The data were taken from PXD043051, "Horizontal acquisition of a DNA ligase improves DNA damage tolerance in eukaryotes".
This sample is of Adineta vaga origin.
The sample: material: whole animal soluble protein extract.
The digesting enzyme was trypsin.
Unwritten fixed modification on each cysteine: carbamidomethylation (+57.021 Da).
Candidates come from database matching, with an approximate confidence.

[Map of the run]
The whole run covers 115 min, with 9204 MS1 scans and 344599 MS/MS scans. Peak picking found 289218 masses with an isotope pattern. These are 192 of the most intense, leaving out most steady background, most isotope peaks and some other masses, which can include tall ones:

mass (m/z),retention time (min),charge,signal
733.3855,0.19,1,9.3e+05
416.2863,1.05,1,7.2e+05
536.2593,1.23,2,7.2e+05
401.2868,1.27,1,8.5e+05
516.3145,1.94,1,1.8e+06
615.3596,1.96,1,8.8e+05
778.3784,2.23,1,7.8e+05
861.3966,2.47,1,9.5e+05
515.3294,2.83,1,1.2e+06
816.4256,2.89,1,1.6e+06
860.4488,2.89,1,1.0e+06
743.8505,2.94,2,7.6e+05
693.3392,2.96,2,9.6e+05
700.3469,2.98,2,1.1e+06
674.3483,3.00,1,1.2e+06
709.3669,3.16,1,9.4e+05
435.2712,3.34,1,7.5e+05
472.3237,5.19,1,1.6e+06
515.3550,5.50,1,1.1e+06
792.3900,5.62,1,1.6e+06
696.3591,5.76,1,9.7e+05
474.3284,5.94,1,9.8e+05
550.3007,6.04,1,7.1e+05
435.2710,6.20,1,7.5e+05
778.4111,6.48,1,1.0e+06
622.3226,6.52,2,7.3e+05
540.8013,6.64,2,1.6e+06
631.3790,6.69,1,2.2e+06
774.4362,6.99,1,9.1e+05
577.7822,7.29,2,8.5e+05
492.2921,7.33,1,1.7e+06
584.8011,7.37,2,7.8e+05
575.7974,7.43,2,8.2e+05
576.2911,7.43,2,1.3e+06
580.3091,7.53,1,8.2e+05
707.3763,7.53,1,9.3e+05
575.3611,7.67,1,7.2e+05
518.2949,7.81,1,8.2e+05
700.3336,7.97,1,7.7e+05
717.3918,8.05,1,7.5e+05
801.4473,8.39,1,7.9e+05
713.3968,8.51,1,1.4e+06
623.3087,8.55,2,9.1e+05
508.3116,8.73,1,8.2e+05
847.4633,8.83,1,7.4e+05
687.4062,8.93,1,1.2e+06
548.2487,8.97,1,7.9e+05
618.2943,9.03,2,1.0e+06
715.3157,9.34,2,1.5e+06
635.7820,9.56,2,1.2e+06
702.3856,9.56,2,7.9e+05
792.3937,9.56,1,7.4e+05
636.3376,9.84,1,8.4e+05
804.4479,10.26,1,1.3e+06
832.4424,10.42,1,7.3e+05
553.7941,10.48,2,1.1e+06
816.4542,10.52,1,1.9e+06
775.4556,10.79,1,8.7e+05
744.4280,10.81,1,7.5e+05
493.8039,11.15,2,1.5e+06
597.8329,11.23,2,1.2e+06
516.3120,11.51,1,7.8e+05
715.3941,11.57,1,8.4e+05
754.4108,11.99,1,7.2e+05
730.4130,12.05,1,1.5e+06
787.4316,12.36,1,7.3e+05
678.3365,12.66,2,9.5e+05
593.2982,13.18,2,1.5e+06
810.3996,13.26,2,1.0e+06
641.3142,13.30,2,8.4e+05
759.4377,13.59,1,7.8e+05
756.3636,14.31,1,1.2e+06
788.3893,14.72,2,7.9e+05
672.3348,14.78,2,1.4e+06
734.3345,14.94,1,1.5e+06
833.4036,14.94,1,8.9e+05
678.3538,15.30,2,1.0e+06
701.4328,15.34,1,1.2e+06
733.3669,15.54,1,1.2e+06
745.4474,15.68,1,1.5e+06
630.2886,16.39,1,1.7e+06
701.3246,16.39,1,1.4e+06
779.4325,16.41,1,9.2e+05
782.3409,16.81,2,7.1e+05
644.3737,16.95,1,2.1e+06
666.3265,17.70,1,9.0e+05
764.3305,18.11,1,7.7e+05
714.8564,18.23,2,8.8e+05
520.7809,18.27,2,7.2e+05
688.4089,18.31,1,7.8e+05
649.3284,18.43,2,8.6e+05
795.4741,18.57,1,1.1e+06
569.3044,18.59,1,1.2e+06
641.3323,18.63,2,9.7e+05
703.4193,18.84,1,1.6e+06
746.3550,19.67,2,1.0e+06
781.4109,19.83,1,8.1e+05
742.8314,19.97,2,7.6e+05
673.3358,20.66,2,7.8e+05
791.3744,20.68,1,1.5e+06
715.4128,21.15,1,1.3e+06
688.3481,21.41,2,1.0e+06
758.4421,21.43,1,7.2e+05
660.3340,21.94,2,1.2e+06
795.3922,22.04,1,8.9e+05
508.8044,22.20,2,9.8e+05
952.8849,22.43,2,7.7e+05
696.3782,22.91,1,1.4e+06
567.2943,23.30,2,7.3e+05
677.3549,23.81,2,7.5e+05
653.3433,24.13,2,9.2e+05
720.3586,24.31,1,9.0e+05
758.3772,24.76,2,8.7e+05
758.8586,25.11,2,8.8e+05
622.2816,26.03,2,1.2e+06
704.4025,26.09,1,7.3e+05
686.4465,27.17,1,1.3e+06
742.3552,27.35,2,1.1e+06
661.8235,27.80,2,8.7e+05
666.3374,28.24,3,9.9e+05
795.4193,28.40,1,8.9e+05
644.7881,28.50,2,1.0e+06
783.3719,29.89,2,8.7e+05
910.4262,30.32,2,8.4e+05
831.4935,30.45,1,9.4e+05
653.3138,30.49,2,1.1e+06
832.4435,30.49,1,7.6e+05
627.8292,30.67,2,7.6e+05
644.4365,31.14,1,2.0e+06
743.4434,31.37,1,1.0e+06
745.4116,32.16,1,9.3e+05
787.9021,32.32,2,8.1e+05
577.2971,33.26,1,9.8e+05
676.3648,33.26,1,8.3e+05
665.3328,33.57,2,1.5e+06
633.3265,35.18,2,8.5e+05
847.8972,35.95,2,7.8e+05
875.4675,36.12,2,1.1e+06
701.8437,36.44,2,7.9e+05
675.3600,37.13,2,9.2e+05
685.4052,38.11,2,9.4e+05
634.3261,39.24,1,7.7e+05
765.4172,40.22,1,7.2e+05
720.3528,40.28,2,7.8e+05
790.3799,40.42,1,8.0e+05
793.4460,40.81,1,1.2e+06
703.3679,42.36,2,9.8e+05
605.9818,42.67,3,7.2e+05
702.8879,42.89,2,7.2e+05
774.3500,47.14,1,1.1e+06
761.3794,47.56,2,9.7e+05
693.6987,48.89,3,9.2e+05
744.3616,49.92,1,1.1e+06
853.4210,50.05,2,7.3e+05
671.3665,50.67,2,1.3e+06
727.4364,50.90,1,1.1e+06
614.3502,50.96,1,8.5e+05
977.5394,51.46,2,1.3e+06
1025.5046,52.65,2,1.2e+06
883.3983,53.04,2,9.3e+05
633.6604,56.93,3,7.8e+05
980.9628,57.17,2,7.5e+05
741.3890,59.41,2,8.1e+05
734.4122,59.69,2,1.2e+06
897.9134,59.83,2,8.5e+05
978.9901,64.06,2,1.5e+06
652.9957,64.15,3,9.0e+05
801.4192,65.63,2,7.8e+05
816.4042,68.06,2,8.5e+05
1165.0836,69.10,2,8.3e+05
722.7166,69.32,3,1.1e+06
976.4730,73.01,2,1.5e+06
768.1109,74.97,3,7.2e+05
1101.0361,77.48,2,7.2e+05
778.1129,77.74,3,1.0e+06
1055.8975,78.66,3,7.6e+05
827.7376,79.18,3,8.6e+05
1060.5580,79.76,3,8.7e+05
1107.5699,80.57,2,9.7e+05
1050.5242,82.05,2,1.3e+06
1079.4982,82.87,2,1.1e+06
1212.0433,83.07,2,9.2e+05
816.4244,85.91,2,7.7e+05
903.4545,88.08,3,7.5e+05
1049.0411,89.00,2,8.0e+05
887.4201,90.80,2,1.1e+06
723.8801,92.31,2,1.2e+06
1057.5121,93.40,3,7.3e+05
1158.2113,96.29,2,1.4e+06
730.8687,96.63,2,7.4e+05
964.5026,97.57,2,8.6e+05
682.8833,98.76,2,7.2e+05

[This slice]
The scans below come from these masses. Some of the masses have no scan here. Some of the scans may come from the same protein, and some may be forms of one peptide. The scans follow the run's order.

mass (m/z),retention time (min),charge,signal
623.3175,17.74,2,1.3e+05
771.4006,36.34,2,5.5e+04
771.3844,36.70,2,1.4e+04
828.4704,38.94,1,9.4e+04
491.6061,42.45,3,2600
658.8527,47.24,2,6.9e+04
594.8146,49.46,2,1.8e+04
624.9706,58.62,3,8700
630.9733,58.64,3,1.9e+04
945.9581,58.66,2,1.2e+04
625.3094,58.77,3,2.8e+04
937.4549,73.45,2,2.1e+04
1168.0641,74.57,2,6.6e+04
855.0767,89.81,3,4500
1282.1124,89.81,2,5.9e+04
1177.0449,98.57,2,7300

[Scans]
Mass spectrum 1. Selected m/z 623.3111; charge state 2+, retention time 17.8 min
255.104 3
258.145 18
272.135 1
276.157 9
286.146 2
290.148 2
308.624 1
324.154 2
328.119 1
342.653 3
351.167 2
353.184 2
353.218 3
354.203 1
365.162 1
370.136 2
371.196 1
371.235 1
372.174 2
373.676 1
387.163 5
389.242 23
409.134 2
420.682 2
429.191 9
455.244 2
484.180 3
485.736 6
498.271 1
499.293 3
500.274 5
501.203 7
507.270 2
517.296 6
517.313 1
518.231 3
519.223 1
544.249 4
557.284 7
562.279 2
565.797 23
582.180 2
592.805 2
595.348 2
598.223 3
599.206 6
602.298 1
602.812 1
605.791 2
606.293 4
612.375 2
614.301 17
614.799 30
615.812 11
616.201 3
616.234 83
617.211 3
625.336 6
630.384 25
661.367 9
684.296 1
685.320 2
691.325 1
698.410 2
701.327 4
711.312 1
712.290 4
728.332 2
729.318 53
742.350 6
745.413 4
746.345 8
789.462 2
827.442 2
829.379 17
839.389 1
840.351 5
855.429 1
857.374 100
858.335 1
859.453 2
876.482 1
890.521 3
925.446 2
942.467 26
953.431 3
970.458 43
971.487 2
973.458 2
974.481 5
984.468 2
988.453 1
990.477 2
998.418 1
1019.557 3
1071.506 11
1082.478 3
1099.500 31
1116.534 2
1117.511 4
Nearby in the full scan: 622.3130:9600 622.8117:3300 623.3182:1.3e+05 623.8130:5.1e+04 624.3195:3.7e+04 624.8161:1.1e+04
Peptide call: DRDNDLQLEK
Confidence: high
Other candidates: n/a
Peak annotations: {"b7": 857.374, "b5": 616.234, "b6": 729.318, "b8": 970.458, "b9": 1099.500, "p-NH3++": 614.799, "a8": 942.467, "y5": 630.384, "y3": 389.242, "y9++": 565.797, "y2-H2O": 258.145, "a7": 829.379, "p-H2O++": 614.301, "a9": 1071.506, "b7++": 429.191, "y2": 276.157, "b4": 501.203, "y9-NH3++": 557.284, "y4": 517.296, "b5-NH3": 599.206, "b8++": 485.736, "b7-NH3": 840.351, "y8": 974.481, "y4-NH3": 500.274, "b3": 387.163, "a6": 701.327, "y6": 745.413, "b6-NH3": 712.290, "b8-NH3": 953.431, "y4-H2O": 499.293, "b2-NH3": 255.104, "b9-NH3": 1082.478, "b5-H2O": 598.223, "b4-NH3": 484.180, "int(QLE-H2O)": 353.184, "y5-H2O": 612.375, "b7-NH3++": 420.682, "y7": 859.453, "b3-NH3": 370.136, "b6++": 365.162, "int(QLE)": 371.196, "b2": 272.135, "b6-H2O": 711.312, "y3-H2O": 371.235, "b5++": 308.624}

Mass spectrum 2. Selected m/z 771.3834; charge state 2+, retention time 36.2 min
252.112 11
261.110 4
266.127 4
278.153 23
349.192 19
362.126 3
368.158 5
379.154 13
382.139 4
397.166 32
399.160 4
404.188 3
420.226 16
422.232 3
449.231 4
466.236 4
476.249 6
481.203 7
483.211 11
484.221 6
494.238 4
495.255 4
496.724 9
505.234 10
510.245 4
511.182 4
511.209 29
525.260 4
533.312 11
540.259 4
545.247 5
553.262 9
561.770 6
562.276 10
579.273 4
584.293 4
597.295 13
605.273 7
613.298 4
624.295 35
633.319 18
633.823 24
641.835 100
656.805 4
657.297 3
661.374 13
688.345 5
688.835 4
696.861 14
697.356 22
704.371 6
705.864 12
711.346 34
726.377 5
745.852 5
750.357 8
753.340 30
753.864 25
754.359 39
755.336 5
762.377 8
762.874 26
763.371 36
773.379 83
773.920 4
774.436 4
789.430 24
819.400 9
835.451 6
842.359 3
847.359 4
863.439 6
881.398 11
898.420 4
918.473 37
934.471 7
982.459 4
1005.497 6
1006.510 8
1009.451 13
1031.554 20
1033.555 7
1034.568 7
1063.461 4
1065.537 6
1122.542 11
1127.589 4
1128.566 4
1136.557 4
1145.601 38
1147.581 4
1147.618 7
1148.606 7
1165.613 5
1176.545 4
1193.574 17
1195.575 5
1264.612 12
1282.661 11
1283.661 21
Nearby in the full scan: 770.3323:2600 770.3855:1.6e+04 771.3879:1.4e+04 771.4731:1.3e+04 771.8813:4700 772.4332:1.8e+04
Peptide call: MQHNLEQQLAAMK
Confidence: high
Other candidates: n/a
Peak annotations: {"y11++": 641.835, "y10": 1145.601, "y8": 918.473, "p-NH3++ iso1": 763.371, "b5": 624.295, "b3": 397.166, "b6": 753.340, "b4": 511.209, "p-NH3++": 762.874, "y7": 789.430, "y11-NH3++ iso1": 633.823, "y2": 278.153, "y12-NH3++": 697.356, "y9": 1031.554, "y3": 349.192, "y11-NH3++": 633.319, "b10": 1193.574, "y4": 420.226, "y12-H2O++": 696.861, "b10++": 597.295, "y6": 661.374, "b8": 1009.451, "b3-H2O": 379.154, "y12++": 705.864, "b11": 1264.612, "b7": 881.398, "y5": 533.312, "b9": 1122.542, "int(HN)": 252.112, "y11": 1282.661, "a4": 483.211, "b8++": 505.234, "b8-NH3++": 496.724, "b9-NH3++": 553.262, "p-H2O++": 762.377, "b9++": 561.770, "y10-NH3": 1128.566, "int(HNLE)": 494.238, "int(QH)": 266.127, "b10-NH3": 1176.545, "y10-H2O": 1127.589}

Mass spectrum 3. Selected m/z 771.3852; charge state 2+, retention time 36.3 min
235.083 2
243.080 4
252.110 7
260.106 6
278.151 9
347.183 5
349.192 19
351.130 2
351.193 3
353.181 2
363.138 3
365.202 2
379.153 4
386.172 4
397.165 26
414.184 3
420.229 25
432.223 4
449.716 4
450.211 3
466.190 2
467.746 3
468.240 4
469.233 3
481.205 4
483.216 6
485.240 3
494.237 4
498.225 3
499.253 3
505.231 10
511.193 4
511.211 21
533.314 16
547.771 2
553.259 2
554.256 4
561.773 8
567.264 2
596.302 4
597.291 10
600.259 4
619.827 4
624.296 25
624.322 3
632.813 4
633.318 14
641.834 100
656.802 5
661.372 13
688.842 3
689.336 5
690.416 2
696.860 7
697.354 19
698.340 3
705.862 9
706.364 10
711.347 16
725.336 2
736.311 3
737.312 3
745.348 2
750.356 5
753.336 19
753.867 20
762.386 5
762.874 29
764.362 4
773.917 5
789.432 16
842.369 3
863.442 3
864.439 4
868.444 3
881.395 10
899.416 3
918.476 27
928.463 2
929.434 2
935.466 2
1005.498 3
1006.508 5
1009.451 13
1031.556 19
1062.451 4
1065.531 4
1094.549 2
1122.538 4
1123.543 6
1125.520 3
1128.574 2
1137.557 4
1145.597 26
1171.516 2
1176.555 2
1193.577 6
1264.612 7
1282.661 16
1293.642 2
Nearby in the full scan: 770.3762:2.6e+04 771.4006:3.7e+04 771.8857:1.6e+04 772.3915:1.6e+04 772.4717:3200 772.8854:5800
The same precursor as scan 2 and at about the same time. The peaks in common include that scan's y6, y7, y8, y9, y10, y11, y11++ and y12++.
Peptide call: MQHNLEQQLAAMK
Confidence: high
Other candidates: n/a
Peak annotations: {"y11++": 641.834, "p-NH3++": 762.874, "y8": 918.476, "b3": 397.165, "y10": 1145.597, "y4": 420.229, "b5": 624.296, "b4": 511.211, "y3": 349.192, "b6": 753.336, "y12-NH3++": 697.354, "y9": 1031.556, "y5": 533.314, "y7": 789.432, "y11": 1282.661, "y11-NH3++": 633.318, "b8": 1009.451, "y6": 661.372, "b10++": 597.291, "b7": 881.395, "y12++ iso1": 706.364, "b8++": 505.231, "y12++": 705.862, "y2": 278.151, "b9++": 561.773, "y12-H2O++": 696.860, "int(HN)": 252.110, "b11": 1264.612, "a4": 483.216, "b10": 1193.577, "b2": 260.106, "b9 iso1": 1123.543, "p-H2O++": 762.386, "b3-H2O": 379.153, "b9": 1122.538, "b11++": 632.813, "b2-NH3": 243.080, "int(HNLE)": 494.237, "a5": 596.302, "int(LEQQ)": 499.253, "b6-NH3": 736.311, "int(NLEQ)": 485.240, "b9-NH3++": 553.259, "b10-NH3": 1176.555, "y10-NH3": 1128.574, "a9": 1094.549}

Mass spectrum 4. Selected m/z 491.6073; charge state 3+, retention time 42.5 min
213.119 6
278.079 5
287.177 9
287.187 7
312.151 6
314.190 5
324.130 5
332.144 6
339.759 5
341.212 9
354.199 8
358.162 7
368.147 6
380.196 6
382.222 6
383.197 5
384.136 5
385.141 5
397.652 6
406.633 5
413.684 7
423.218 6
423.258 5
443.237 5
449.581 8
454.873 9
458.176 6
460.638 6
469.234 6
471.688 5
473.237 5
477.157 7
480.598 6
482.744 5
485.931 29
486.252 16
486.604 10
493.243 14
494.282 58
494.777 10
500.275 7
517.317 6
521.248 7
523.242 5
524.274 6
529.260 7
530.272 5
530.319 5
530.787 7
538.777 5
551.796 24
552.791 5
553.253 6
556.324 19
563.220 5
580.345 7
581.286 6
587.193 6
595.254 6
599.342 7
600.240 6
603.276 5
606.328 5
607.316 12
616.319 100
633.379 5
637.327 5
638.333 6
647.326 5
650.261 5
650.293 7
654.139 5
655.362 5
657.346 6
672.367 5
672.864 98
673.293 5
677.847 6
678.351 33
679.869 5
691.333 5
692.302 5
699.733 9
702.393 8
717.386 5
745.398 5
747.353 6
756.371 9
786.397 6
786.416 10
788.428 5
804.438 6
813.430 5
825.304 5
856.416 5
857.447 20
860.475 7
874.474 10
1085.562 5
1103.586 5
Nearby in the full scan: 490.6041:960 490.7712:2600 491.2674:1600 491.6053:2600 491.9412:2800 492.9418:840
Peptide call: KLEDLATELERR
Confidence: high
Other candidates: n/a
Peak annotations: {"y10++": 616.319, "y11++": 672.864, "y8++": 494.282, "p-NH3+++": 485.931, "y9++": 551.796, "y7-NH3": 857.447, "y4-NH3": 556.324, "b4": 486.252, "y10-H2O++": 607.316, "y7": 874.474, "y6-NH3": 786.416, "y4++": 287.177, "y5": 702.393, "b3-NH3": 354.199, "b5": 599.342, "int(LED)": 358.162, "b4-NH3": 469.234, "y3-NH3": 443.237, "y9-NH3": 1085.562, "y2-NH3": 314.190}

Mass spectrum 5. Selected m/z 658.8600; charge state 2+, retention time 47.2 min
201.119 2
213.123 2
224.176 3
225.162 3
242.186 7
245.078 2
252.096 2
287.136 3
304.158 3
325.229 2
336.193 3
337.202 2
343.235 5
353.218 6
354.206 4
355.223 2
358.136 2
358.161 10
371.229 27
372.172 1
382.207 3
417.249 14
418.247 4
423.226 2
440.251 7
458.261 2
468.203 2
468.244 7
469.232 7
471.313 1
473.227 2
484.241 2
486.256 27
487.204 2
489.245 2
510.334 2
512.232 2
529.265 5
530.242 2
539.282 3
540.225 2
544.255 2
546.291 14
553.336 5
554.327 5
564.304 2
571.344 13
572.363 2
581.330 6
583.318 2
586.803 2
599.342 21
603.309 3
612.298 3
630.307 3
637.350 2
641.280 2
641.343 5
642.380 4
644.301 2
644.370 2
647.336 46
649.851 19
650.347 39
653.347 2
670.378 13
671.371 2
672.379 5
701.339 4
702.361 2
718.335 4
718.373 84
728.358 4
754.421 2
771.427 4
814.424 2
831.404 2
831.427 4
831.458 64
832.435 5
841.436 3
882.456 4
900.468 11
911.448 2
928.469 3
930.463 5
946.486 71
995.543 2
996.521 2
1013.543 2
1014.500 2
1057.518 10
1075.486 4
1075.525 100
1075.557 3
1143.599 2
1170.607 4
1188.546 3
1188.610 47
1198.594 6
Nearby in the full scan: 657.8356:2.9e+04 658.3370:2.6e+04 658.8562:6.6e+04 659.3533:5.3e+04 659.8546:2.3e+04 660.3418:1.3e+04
Relative to scan 4, the neutral mass is about 156.09 Da lighter. The peaks in common include scan 4's b4 and b5. Shifted by that mass: that scan's y5 to 546.291 (y4 here), y7 to 718.373 (y6 here).
Peptide call: KLEDLATELER
Confidence: high
Other candidates: n/a
Peak annotations: {"y9": 1075.525, "y6": 718.373, "y8": 946.486, "y7": 831.458, "y10": 1188.610, "y5": 647.336, "p-NH3++": 650.347, "b4": 486.256, "b3": 371.229, "b5": 599.342, "p-H2O++": 649.851, "y4": 546.291, "y3": 417.249, "b6": 670.378, "a5": 571.344, "b8": 900.468, "int(LED)": 358.161, "y9-H2O": 1057.518, "b4-NH3": 469.232, "b4-H2O": 468.244, "b2": 242.186, "b3-H2O": 353.218, "b5-H2O": 581.330, "y4-NH3": 529.265, "a3": 343.235, "b8-H2O": 882.456, "b3-NH3": 354.206, "b7": 771.427, "a6": 642.380, "y6-NH3": 701.339, "y10-H2O": 1170.607, "y8-H2O": 928.469, "y5-NH3": 630.307, "b2-NH3": 225.162, "y2-NH3": 287.136, "b2-H2O": 224.176, "y2": 304.158, "b9": 1013.543, "a4": 458.261, "int(TELE)": 473.227, "b6-NH3": 653.347, "int(ED)": 245.078, "y7-NH3": 814.424, "b9-H2O": 995.543, "b9-NH3": 996.521}

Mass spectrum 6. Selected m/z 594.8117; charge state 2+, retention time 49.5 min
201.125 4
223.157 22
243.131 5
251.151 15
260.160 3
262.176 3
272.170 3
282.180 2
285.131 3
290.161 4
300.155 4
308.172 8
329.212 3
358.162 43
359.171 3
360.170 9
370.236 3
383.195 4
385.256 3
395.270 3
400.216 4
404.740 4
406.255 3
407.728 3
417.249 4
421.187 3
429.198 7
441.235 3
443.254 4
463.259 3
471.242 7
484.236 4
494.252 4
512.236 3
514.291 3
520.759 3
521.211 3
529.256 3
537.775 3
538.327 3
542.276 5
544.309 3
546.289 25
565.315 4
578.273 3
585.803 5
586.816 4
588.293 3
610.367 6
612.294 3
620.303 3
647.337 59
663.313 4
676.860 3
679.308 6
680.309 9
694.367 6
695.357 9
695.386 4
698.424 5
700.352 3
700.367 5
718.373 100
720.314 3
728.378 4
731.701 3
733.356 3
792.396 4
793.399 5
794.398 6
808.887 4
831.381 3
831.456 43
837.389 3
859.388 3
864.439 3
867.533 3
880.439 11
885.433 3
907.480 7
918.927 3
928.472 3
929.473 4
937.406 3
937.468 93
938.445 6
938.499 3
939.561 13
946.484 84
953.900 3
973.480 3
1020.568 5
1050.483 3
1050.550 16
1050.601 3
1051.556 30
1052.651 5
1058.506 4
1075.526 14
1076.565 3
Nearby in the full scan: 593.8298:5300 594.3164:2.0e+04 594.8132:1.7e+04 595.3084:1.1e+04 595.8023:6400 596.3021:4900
Compared with scan 5, the neutral mass is about 128.10 Da lighter. Shared peaks include that scan's y3, y4, y5, y6, y7, y8 and y9. Moved by the same mass: that scan's b3 to 243.131 (b2 here), b4 to 358.162 (b3 here), b5 to 471.242 (b4 here), b6 to 542.276 (b5 here).
Peptide call: LEDLATELER
Confidence: high
Other candidates: n/a
Peak annotations: {"y6": 718.373, "y8": 946.484, "y5": 647.337, "y7": 831.456, "b3": 358.162, "y4": 546.289, "y9": 1075.526, "int(EDLA)": 429.198, "b4": 471.242, "b2": 243.131, "y6-H2O": 700.367, "b5": 542.276, "p-H2O++": 585.803, "y3-NH3": 400.216, "y3": 417.249, "int(DLA)": 300.155, "y9-NH3": 1058.506, "a5": 514.291, "y4-NH3": 529.256, "y8-H2O": 928.472}
Probably mixed in: HIGWVWYAR, 2+, precursor 594.31. Ions: b2 251.151, b3 308.172, b4 494.252, y5 694.367, y7 937.468, y8 1050.550

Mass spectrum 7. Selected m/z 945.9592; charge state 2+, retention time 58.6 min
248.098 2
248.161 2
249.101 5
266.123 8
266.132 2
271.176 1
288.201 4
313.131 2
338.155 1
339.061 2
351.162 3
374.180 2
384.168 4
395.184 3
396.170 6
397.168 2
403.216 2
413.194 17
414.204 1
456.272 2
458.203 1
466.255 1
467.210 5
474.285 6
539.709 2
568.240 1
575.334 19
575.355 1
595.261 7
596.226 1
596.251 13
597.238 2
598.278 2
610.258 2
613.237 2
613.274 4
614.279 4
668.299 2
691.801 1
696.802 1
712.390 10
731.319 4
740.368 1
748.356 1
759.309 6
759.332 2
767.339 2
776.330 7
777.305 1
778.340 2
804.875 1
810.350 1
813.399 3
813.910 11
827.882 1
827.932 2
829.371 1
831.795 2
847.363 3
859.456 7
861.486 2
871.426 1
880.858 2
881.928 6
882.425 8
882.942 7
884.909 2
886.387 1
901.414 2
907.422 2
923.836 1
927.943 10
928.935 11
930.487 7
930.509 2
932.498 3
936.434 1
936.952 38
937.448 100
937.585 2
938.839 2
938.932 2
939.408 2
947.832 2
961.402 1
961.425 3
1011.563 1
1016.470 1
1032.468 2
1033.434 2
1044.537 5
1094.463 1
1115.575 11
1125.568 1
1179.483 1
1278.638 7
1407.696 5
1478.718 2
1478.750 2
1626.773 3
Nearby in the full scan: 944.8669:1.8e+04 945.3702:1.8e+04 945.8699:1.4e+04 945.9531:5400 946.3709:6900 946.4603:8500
Peptide call: QHFAEYANAFHTWLR
Confidence: high
Other candidates: n/a
Peak annotations: {"p-NH3++": 937.448, "p-H2O++": 936.952, "y4": 575.334, "b3": 413.194, "b5-NH3": 596.251, "y9": 1115.575, "y5": 712.390, "b2": 266.123, "y14++ iso1": 882.425, "y7": 930.487, "y6": 859.456, "y10": 1278.638, "b6": 776.330, "b5-H2O": 595.261, "y3": 474.285, "b6-NH3": 759.309, "y14++": 881.928, "b3-NH3": 396.170, "y8": 1044.537, "y11": 1407.696, "b2-NH3": 249.101, "b4-NH3": 467.210, "b5": 613.274, "y2": 288.201, "b7": 847.363, "b8": 961.425, "b3-H2O": 395.184, "y13++": 813.399, "b9": 1032.468, "y3-H2O": 456.272, "y12": 1478.718, "y2-NH3": 271.176, "b7-H2O": 829.371, "y13-NH3++": 804.875}

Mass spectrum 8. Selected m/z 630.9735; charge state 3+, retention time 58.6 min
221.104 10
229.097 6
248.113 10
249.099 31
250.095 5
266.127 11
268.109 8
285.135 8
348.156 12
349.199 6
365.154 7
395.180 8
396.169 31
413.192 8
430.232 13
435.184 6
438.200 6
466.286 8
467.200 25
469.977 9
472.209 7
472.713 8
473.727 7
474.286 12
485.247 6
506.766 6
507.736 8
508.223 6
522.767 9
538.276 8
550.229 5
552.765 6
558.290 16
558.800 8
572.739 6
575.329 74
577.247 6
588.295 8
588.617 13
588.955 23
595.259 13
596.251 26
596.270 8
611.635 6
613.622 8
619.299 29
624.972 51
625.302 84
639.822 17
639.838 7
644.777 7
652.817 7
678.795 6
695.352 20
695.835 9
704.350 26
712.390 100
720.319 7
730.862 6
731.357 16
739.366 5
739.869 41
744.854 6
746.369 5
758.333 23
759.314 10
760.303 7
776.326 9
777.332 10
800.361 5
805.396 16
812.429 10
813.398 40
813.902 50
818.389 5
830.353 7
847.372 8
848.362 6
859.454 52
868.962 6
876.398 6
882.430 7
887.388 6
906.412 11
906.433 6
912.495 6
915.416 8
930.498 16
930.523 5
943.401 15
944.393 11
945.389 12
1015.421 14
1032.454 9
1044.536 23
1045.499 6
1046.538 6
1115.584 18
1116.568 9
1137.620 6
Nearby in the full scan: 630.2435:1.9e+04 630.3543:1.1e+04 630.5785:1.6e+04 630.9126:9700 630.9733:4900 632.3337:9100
Same neutral mass as scan 7, at another charge and at about the same time. Shared peaks include that scan's y3, y4, y5, y6, y7, y8, y9 and y13++.
Peptide call: QHFAEYANAFHTWLR
Confidence: high
Other candidates: n/a
Peak annotations: {"y5": 712.390, "p-NH3+++": 625.302, "y4": 575.329, "y6": 859.454, "p-H2O+++": 624.972, "y13++ iso1": 813.902, "y12++": 739.869, "y13++": 813.398, "b3-NH3": 396.169, "b2-NH3": 249.099, "b5-NH3": 596.251, "y11++": 704.350, "b4-NH3": 467.200, "y8": 1044.536, "b6-H2O": 758.333, "y5-NH3": 695.352, "y9": 1115.584, "y10++": 639.822, "y7": 930.498, "y12-NH3++": 731.357, "y9++": 558.290, "b8-H2O": 943.401, "b9-NH3": 1015.421, "y6++": 430.232, "b5-H2O": 595.259, "y3": 474.286, "int(FAE)": 348.156, "b8-NH3 iso1": 945.389, "b8-NH3": 944.393, "b2": 266.127, "b6-NH3": 759.314, "b2-H2O": 248.113, "b6": 776.326, "y8++": 522.767, "y11-NH3++": 695.835, "b9": 1032.454, "int(HTWL)": 538.276, "int(HF)": 285.135, "b8-H2O++ iso1": 472.713, "b3-H2O": 395.180, "b3": 413.192, "b7": 847.372, "b7-NH3": 830.353, "b8-H2O++": 472.209, "y12-H2O++": 730.862, "b9-NH3++": 508.223, "int(AEYA)": 435.184, "y7-H2O": 912.495}

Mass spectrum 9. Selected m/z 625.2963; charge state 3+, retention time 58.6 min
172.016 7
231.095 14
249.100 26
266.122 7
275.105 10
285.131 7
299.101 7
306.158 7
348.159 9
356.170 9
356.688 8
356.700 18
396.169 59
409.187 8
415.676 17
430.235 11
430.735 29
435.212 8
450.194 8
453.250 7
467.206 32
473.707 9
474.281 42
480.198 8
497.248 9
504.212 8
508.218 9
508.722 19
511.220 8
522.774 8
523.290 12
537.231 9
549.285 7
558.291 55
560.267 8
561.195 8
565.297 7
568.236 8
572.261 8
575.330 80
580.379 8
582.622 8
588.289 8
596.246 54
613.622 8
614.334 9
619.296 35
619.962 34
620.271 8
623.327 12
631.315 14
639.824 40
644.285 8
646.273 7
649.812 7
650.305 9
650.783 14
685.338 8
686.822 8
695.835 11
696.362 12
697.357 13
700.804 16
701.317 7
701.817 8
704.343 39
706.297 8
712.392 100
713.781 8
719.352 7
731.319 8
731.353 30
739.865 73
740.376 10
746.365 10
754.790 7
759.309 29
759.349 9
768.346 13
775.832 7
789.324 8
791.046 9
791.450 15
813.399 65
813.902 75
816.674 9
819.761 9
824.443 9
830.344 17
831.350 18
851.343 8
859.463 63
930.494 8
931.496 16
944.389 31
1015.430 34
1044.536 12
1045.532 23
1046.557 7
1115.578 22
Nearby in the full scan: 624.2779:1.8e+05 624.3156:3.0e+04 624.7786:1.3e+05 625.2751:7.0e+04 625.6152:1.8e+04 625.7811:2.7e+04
Relative to scan 8, the neutral mass is about 17.03 Da lighter. The peaks in common include scan 8's y8, y8++, y9, y9++, y10++, y11++, y12++ and y13++. Moved by the same mass: that scan's b2 to 249.100, b3 to 396.169, b6 to 759.309, b7 to 830.344, b9 to 1015.430.
Peptide call: (pyro)-QHFAEYANAFHTWLR
Confidence: high
Other candidates: n/a
Peak annotations: {"y5": 712.392, "y4": 575.330, "y13++ iso1": 813.902, "y12++": 739.865, "y13++": 813.399, "y6": 859.463, "b3": 396.169, "y9++": 558.291, "b5": 596.246, "y3": 474.281, "y10++": 639.824, "y11++": 704.343, "p-H2O+++": 619.296, "b9": 1015.430, "b4": 467.206, "b8": 944.389, "y12-NH3++": 731.353, "b6": 759.309, "b2": 249.100, "y9": 1115.578, "y5++": 356.700, "b7 iso1": 831.350, "b7++": 415.676, "b7": 830.344, "b12++": 700.804, "y10-NH3++": 631.315, "y8": 1044.536, "y6++": 430.235, "y11-NH3++": 695.835, "int(HFA)": 356.170, "b9++": 508.218, "int(FHTW)": 572.261, "a6": 731.319, "int(FAEY)": 511.220, "y14+++": 588.289, "y7": 930.494, "y8++": 522.774, "y9-H2O++": 549.285}

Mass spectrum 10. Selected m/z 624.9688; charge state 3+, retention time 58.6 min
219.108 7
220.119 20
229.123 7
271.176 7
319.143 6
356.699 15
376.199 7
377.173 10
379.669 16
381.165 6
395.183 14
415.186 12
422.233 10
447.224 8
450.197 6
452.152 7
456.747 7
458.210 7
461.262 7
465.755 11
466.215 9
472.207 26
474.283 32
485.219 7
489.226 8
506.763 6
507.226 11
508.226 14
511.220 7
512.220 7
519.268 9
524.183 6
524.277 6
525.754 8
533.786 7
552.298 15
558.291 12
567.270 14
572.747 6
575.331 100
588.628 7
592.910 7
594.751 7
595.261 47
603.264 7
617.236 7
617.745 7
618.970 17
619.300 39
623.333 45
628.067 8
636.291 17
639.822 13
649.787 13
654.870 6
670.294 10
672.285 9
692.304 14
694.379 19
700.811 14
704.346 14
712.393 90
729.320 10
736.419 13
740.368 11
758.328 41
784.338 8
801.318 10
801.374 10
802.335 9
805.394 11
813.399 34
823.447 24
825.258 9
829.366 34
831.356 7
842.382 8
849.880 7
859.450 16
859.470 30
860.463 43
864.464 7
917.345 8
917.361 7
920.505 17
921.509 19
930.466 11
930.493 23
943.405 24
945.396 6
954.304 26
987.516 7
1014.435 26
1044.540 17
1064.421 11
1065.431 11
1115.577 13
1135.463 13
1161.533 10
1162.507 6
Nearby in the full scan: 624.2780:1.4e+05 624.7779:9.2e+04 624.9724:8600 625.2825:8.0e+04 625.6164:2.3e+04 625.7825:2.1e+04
Peptide call: no peptide assigned

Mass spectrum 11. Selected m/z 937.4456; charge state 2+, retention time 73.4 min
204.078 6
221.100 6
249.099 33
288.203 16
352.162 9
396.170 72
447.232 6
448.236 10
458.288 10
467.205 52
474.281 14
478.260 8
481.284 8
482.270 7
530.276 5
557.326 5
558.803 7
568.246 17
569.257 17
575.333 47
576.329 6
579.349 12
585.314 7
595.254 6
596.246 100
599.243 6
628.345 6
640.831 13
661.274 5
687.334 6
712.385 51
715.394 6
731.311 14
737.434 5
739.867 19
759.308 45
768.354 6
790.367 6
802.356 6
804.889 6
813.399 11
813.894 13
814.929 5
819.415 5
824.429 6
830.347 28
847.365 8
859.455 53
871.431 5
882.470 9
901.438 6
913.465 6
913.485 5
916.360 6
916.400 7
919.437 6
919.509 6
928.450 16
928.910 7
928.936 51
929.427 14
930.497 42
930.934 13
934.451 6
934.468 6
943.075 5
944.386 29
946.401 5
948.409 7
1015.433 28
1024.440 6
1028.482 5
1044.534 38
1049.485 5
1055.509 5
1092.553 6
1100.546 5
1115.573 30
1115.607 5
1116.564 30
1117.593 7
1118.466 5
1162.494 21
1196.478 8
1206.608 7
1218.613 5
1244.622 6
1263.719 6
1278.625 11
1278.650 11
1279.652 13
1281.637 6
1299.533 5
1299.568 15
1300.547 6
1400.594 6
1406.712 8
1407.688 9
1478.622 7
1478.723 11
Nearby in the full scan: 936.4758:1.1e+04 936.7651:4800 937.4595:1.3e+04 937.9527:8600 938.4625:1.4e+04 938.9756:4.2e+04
Same neutral mass as scan 9, at another charge, but 15 min later. Shared peaks include that scan's y4, y5, y6, y7, y8, y9, y12++ and y13++.
Peptide call: (pyro)-QHFAEYANAFHTWLR
Confidence: high
Other candidates: n/a
Peak annotations: {"b5": 596.246, "b3": 396.170, "y6": 859.455, "b4": 467.205, "p-NH3++": 928.936, "y5": 712.385, "y4": 575.333, "b6": 759.308, "y7": 930.497, "y8": 1044.534, "b2": 249.099, "y9": 1115.573, "b8": 944.386, "b9": 1015.433, "b7": 830.347, "b10": 1162.494, "y12++": 739.867, "y2": 288.203, "p-H2O++": 928.450, "b11": 1299.568, "y3": 474.281, "a6": 731.311, "y13++ iso1": 813.894, "y10 iso1": 1279.652, "y10": 1278.650, "y12": 1478.723, "y13++": 813.399, "y11": 1407.688, "a8": 916.400, "y13-NH3++": 804.889, "y7-NH3": 913.465, "a7": 802.356, "a2": 221.100, "b12": 1400.594, "y4-H2O": 557.326}

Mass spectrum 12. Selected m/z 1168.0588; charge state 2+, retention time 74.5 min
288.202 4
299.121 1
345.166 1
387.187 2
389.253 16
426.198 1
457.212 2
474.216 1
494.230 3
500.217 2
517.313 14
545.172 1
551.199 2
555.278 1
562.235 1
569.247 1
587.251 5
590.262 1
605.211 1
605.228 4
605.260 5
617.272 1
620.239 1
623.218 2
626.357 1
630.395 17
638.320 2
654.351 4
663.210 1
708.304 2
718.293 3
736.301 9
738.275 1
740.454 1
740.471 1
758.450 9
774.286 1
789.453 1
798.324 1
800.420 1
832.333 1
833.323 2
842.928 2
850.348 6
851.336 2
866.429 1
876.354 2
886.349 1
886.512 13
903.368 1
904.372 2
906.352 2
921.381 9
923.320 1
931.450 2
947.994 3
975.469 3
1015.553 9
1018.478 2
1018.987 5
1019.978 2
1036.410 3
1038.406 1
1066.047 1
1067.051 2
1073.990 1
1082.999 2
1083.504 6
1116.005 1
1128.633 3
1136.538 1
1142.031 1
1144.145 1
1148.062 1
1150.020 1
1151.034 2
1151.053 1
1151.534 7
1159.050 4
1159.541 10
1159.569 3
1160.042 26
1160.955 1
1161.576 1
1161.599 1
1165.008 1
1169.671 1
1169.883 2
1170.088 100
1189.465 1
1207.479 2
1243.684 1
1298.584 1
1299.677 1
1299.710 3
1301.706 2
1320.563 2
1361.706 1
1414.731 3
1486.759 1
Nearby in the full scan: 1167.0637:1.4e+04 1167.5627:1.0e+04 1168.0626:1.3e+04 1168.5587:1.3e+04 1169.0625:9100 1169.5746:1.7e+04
Peptide call: GIESSMMNADGNLEQQLQTIR
Confidence: high
Other candidates: n/a
Peak annotations: {"p-NH3++ iso1": 1160.042, "y5": 630.395, "y3": 389.253, "y4": 517.313, "y7": 886.512, "p-NH3++": 1159.541, "y6": 758.450, "y8": 1015.553, "b7": 736.301, "b9": 921.381, "b8": 850.348, "b6": 605.260, "y18++ iso1": 1018.987, "b6-H2O": 587.251, "p-H2O++": 1159.050, "y2": 288.202, "b10": 1036.410, "y12": 1414.731, "y11": 1299.710, "b7-H2O": 718.293, "y9": 1128.633, "y18++": 1018.478, "y19++": 1082.999, "b8-NH3": 833.323, "b13": 1320.563, "a7": 708.304, "b4": 387.187, "y16++": 931.450, "b12": 1207.479, "y19-H2O++": 1073.990, "b5": 474.216, "y14++": 800.420, "b12-H2O": 1189.465, "b9-H2O": 903.368, "y6-H2O": 740.454, "b8-H2O": 832.333}

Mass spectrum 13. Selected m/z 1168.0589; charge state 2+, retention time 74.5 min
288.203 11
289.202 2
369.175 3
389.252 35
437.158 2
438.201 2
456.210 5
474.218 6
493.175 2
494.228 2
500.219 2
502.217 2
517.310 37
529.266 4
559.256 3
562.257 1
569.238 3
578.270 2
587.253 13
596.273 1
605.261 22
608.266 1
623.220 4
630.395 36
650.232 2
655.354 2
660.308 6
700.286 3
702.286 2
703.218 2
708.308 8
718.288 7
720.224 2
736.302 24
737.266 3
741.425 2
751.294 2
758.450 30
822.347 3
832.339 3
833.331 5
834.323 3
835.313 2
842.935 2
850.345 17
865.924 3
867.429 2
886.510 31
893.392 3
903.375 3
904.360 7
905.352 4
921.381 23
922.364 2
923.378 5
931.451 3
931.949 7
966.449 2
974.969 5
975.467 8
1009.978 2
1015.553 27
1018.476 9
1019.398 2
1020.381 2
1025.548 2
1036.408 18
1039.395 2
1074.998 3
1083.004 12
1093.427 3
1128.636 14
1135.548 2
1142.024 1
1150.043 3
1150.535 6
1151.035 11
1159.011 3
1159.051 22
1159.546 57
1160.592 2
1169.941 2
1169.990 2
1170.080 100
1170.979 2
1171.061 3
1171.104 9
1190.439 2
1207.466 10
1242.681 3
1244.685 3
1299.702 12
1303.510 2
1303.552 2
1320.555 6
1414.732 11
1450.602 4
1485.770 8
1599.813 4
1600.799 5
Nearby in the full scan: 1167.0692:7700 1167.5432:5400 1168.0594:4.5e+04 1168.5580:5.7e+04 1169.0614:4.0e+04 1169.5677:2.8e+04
Same precursor as scan 12 and at about the same time. Shared peaks include that scan's y7, y8, y9, y11, y12, y16++, y18++ and y19++.
Peptide call: GIESSMMNADGNLEQQLQTIR
Confidence: high
Other candidates: n/a
Peak annotations: {"p-NH3++": 1159.546, "y4": 517.310, "y5": 630.395, "y3": 389.252, "y7": 886.510, "y6": 758.450, "y8": 1015.553, "b7": 736.302, "b9": 921.381, "p-H2O++": 1159.051, "b6": 605.261, "b10": 1036.408, "b8": 850.345, "y9": 1128.636, "b6-H2O": 587.253, "y11": 1299.702, "y19++": 1083.004, "y12": 1414.732, "y2": 288.203, "b12": 1207.466, "y18++": 1018.476, "y13": 1485.770, "y17++ iso1": 975.467, "a7": 708.308, "b7-H2O": 718.288, "b9-NH3": 904.360, "b13": 1320.555, "b5": 474.218, "y17++": 974.969, "b5-H2O": 456.210, "y14": 1599.813, "a8": 822.347, "b8-H2O": 832.339, "b4-H2O": 369.175, "y15++": 865.924, "y10": 1242.681, "b9-H2O": 903.375, "b11": 1093.427, "y16++": 931.451, "a9": 893.392, "y18-NH3++": 1009.978, "y6-NH3": 741.425, "y17-NH3++": 966.449, "b12-NH3": 1190.439}

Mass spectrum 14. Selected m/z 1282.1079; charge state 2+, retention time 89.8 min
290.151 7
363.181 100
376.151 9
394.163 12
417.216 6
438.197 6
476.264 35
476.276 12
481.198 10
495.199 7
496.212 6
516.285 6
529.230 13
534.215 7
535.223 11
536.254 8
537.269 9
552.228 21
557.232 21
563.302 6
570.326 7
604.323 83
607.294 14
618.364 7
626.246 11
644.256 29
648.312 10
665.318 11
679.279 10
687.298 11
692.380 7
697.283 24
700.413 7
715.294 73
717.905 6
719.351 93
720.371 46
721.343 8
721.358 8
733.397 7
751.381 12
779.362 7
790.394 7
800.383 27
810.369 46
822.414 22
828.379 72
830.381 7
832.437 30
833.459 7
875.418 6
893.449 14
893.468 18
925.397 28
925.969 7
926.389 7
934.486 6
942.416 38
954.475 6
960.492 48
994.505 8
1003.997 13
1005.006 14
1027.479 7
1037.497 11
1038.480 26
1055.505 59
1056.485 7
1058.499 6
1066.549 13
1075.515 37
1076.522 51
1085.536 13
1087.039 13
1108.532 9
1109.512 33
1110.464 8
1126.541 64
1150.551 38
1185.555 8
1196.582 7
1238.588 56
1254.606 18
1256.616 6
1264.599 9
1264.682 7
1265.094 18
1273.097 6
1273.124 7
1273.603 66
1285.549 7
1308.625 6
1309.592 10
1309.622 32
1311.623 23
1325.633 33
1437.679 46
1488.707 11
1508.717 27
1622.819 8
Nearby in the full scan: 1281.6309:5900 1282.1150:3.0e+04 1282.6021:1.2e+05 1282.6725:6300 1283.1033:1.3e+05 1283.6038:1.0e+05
Peptide call: YTEYSALNLAQAYDQLDQLGMR
Confidence: high
Other candidates: n/a
Peak annotations: {"y3": 363.181, "y6": 719.351, "y5": 604.323, "b6": 715.294, "b7": 828.379, "p-NH3++": 1273.603, "b10": 1126.541, "b9": 1055.505, "y10": 1238.588, "y19-H2O++": 1076.522, "y8": 960.492, "b7-H2O": 810.369, "y12": 1437.679, "b8": 942.416, "y9": 1075.515, "y4": 476.264, "b10-NH3": 1109.512, "b12": 1325.633, "y11": 1309.622, "y7": 832.437, "b5": 644.256, "b8-NH3": 925.397, "y13": 1508.717, "a7": 800.383, "b9-NH3": 1038.480, "b6-H2O": 697.283, "b4": 557.232, "b11": 1254.606, "y19++": 1085.536, "a4": 529.230, "y18++": 1003.997, "b3": 394.163, "b5-H2O": 626.246, "a6": 687.298, "b13": 1488.707, "b9-H2O": 1037.497, "b10-H2O": 1108.532, "b3-H2O": 376.151, "y9-NH3": 1058.499, "b12-NH3": 1308.625, "p-H2O++": 1273.097}
Probably mixed in: LCYVALDFEQEMATAASTSSLEK, 2+, precursor 1282.60. Ions: b4 536.254, y5 563.302, b5 607.294, b6 720.371, y7 751.381, y10 994.505, y12 1196.582

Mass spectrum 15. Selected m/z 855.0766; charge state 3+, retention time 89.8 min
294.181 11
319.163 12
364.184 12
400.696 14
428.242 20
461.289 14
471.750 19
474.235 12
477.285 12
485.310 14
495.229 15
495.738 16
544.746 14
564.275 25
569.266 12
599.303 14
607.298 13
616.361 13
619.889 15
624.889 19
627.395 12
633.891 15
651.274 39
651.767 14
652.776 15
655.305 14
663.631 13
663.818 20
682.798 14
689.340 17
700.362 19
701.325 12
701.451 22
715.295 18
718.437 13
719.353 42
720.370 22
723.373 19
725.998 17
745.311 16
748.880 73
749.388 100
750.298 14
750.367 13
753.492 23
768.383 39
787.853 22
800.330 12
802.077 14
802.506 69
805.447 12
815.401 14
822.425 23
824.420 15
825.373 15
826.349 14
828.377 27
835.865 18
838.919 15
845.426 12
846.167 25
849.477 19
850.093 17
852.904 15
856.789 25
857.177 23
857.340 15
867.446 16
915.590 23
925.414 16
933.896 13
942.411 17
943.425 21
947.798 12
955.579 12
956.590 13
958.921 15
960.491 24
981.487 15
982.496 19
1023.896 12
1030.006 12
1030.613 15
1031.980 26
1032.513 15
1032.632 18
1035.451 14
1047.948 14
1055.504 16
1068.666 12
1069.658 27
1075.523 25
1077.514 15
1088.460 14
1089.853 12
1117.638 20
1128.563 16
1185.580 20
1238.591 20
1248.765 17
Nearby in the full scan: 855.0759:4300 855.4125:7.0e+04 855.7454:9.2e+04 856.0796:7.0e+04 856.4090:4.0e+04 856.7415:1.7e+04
The same neutral mass as scan 14, in a different charge state and at about the same time. The peaks in common include scan 14's b6, b7, b8, b9, y6, y8, y9 and y10.
Peptide call: YTEYSALNLAQAYDQLDQLGMR
Confidence: fairly high
Other candidates: n/a
Peak annotations: {"y6": 719.353, "b7": 828.377, "y9": 1075.523, "y8": 960.491, "y10": 1238.591, "y8-H2O++": 471.750, "b6": 715.295, "b8": 942.411, "b9": 1055.504, "y11++": 655.305, "y7-NH3": 815.401}
Probably mixed in: LKLGEIVTTIPTIGFNVETVEYK, 3+, precursor 855.48. Ions: b7 753.492, y6 768.383, y7 867.446, b9 955.579, y8 981.487, b10 1068.666, y9 1128.563, y10 1185.580

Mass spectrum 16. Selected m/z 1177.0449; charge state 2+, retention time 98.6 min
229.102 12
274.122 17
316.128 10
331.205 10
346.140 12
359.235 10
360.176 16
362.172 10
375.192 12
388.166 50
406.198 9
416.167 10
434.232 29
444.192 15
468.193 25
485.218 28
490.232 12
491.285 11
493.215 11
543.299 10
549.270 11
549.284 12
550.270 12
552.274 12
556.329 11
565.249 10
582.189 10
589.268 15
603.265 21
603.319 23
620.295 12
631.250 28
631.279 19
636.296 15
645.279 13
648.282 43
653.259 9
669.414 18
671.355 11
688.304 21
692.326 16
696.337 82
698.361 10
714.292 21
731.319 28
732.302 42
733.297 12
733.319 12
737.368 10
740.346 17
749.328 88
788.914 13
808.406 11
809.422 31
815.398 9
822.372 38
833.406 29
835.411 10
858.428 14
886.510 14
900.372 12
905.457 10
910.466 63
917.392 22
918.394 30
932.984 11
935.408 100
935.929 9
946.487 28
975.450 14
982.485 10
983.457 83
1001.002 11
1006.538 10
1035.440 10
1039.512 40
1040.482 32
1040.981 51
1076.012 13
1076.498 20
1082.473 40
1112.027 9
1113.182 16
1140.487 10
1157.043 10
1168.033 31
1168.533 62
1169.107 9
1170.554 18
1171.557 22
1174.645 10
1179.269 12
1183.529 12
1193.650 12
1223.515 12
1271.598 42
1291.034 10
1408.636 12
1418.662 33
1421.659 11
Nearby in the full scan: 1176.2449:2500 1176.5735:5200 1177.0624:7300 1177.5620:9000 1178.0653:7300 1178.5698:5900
Peptide call: MAANPYTWFTMETLFDTWK
Confidence: high
Other candidates: n/a
Peak annotations: {"b8": 935.408, "b7": 749.328, "y15++": 983.457, "y5": 696.337, "y7": 910.466, "p-NH3++": 1168.533, "y16++ iso1": 1040.981, "b4": 388.166, "b6": 648.282, "y10": 1271.598, "b7-NH3": 732.302, "b9": 1082.473, "y8": 1039.512, "y11": 1418.662, "y16++": 1040.482, "p-H2O++": 1168.033, "y6": 809.422, "b8-NH3": 918.394, "b5": 485.218, "b6-NH3": 631.250, "b7-H2O": 731.319, "b5-NH3": 468.193, "y9 iso1": 1171.557, "b8-H2O": 917.392, "y9": 1170.554, "b3": 274.122, "y10++": 636.296, "y17++": 1076.012, "b10": 1183.529, "y4": 549.270, "int(PYT)": 362.172}

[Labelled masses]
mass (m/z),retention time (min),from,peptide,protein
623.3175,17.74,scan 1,DRDNDLQLEK,Spectrin alpha chain (A0A813WB21)
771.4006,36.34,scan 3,MQHNLEQQLAAMK,Spectrin alpha chain (A0A813WB21)
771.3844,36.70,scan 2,MQHNLEQQLAAMK,Spectrin alpha chain (A0A813WB21)
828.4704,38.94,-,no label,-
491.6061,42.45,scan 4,KLEDLATELERR,Spectrin alpha chain (A0A813WB21)
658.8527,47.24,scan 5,KLEDLATELER,Spectrin alpha chain (A0A813WB21)
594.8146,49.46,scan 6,LEDLATELER,Spectrin alpha chain (A0A813WB21)
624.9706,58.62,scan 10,no label,-
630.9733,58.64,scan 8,QHFAEYANAFHTWLR,Spectrin alpha chain (A0A813WB21)
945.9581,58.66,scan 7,QHFAEYANAFHTWLR,Spectrin alpha chain (A0A813WB21)
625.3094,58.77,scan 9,(pyro)-QHFAEYANAFHTWLR,Spectrin alpha chain (A0A813WB21)
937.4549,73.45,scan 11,(pyro)-QHFAEYANAFHTWLR,Spectrin alpha chain (A0A813WB21)
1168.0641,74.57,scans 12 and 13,GIESSMMNADGNLEQQLQTIR,Spectrin alpha chain (A0A813WB21)
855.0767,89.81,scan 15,YTEYSALNLAQAYDQLDQLGMR,Spectrin alpha chain (A0A813WB21)
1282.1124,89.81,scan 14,YTEYSALNLAQAYDQLDQLGMR,Spectrin alpha chain (A0A813WB21)
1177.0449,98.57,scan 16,MAANPYTWFTMETLFDTWK,Spectrin alpha chain (A0A813WB21)

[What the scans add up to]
- Scans 1, 2, 3, 4, 5, 6, 7, 8, 9, 11, 12, 13, 14, 15 and 16: 9 peptides of Spectrin alpha chain (EDS130_LOCUS7387, A0A813WB21, Adineta ricciae). These scans cover residues 2019-2037, 2045-2054, 2065-2100, 2115-2126 and 2133-2167 of its 2350 residues.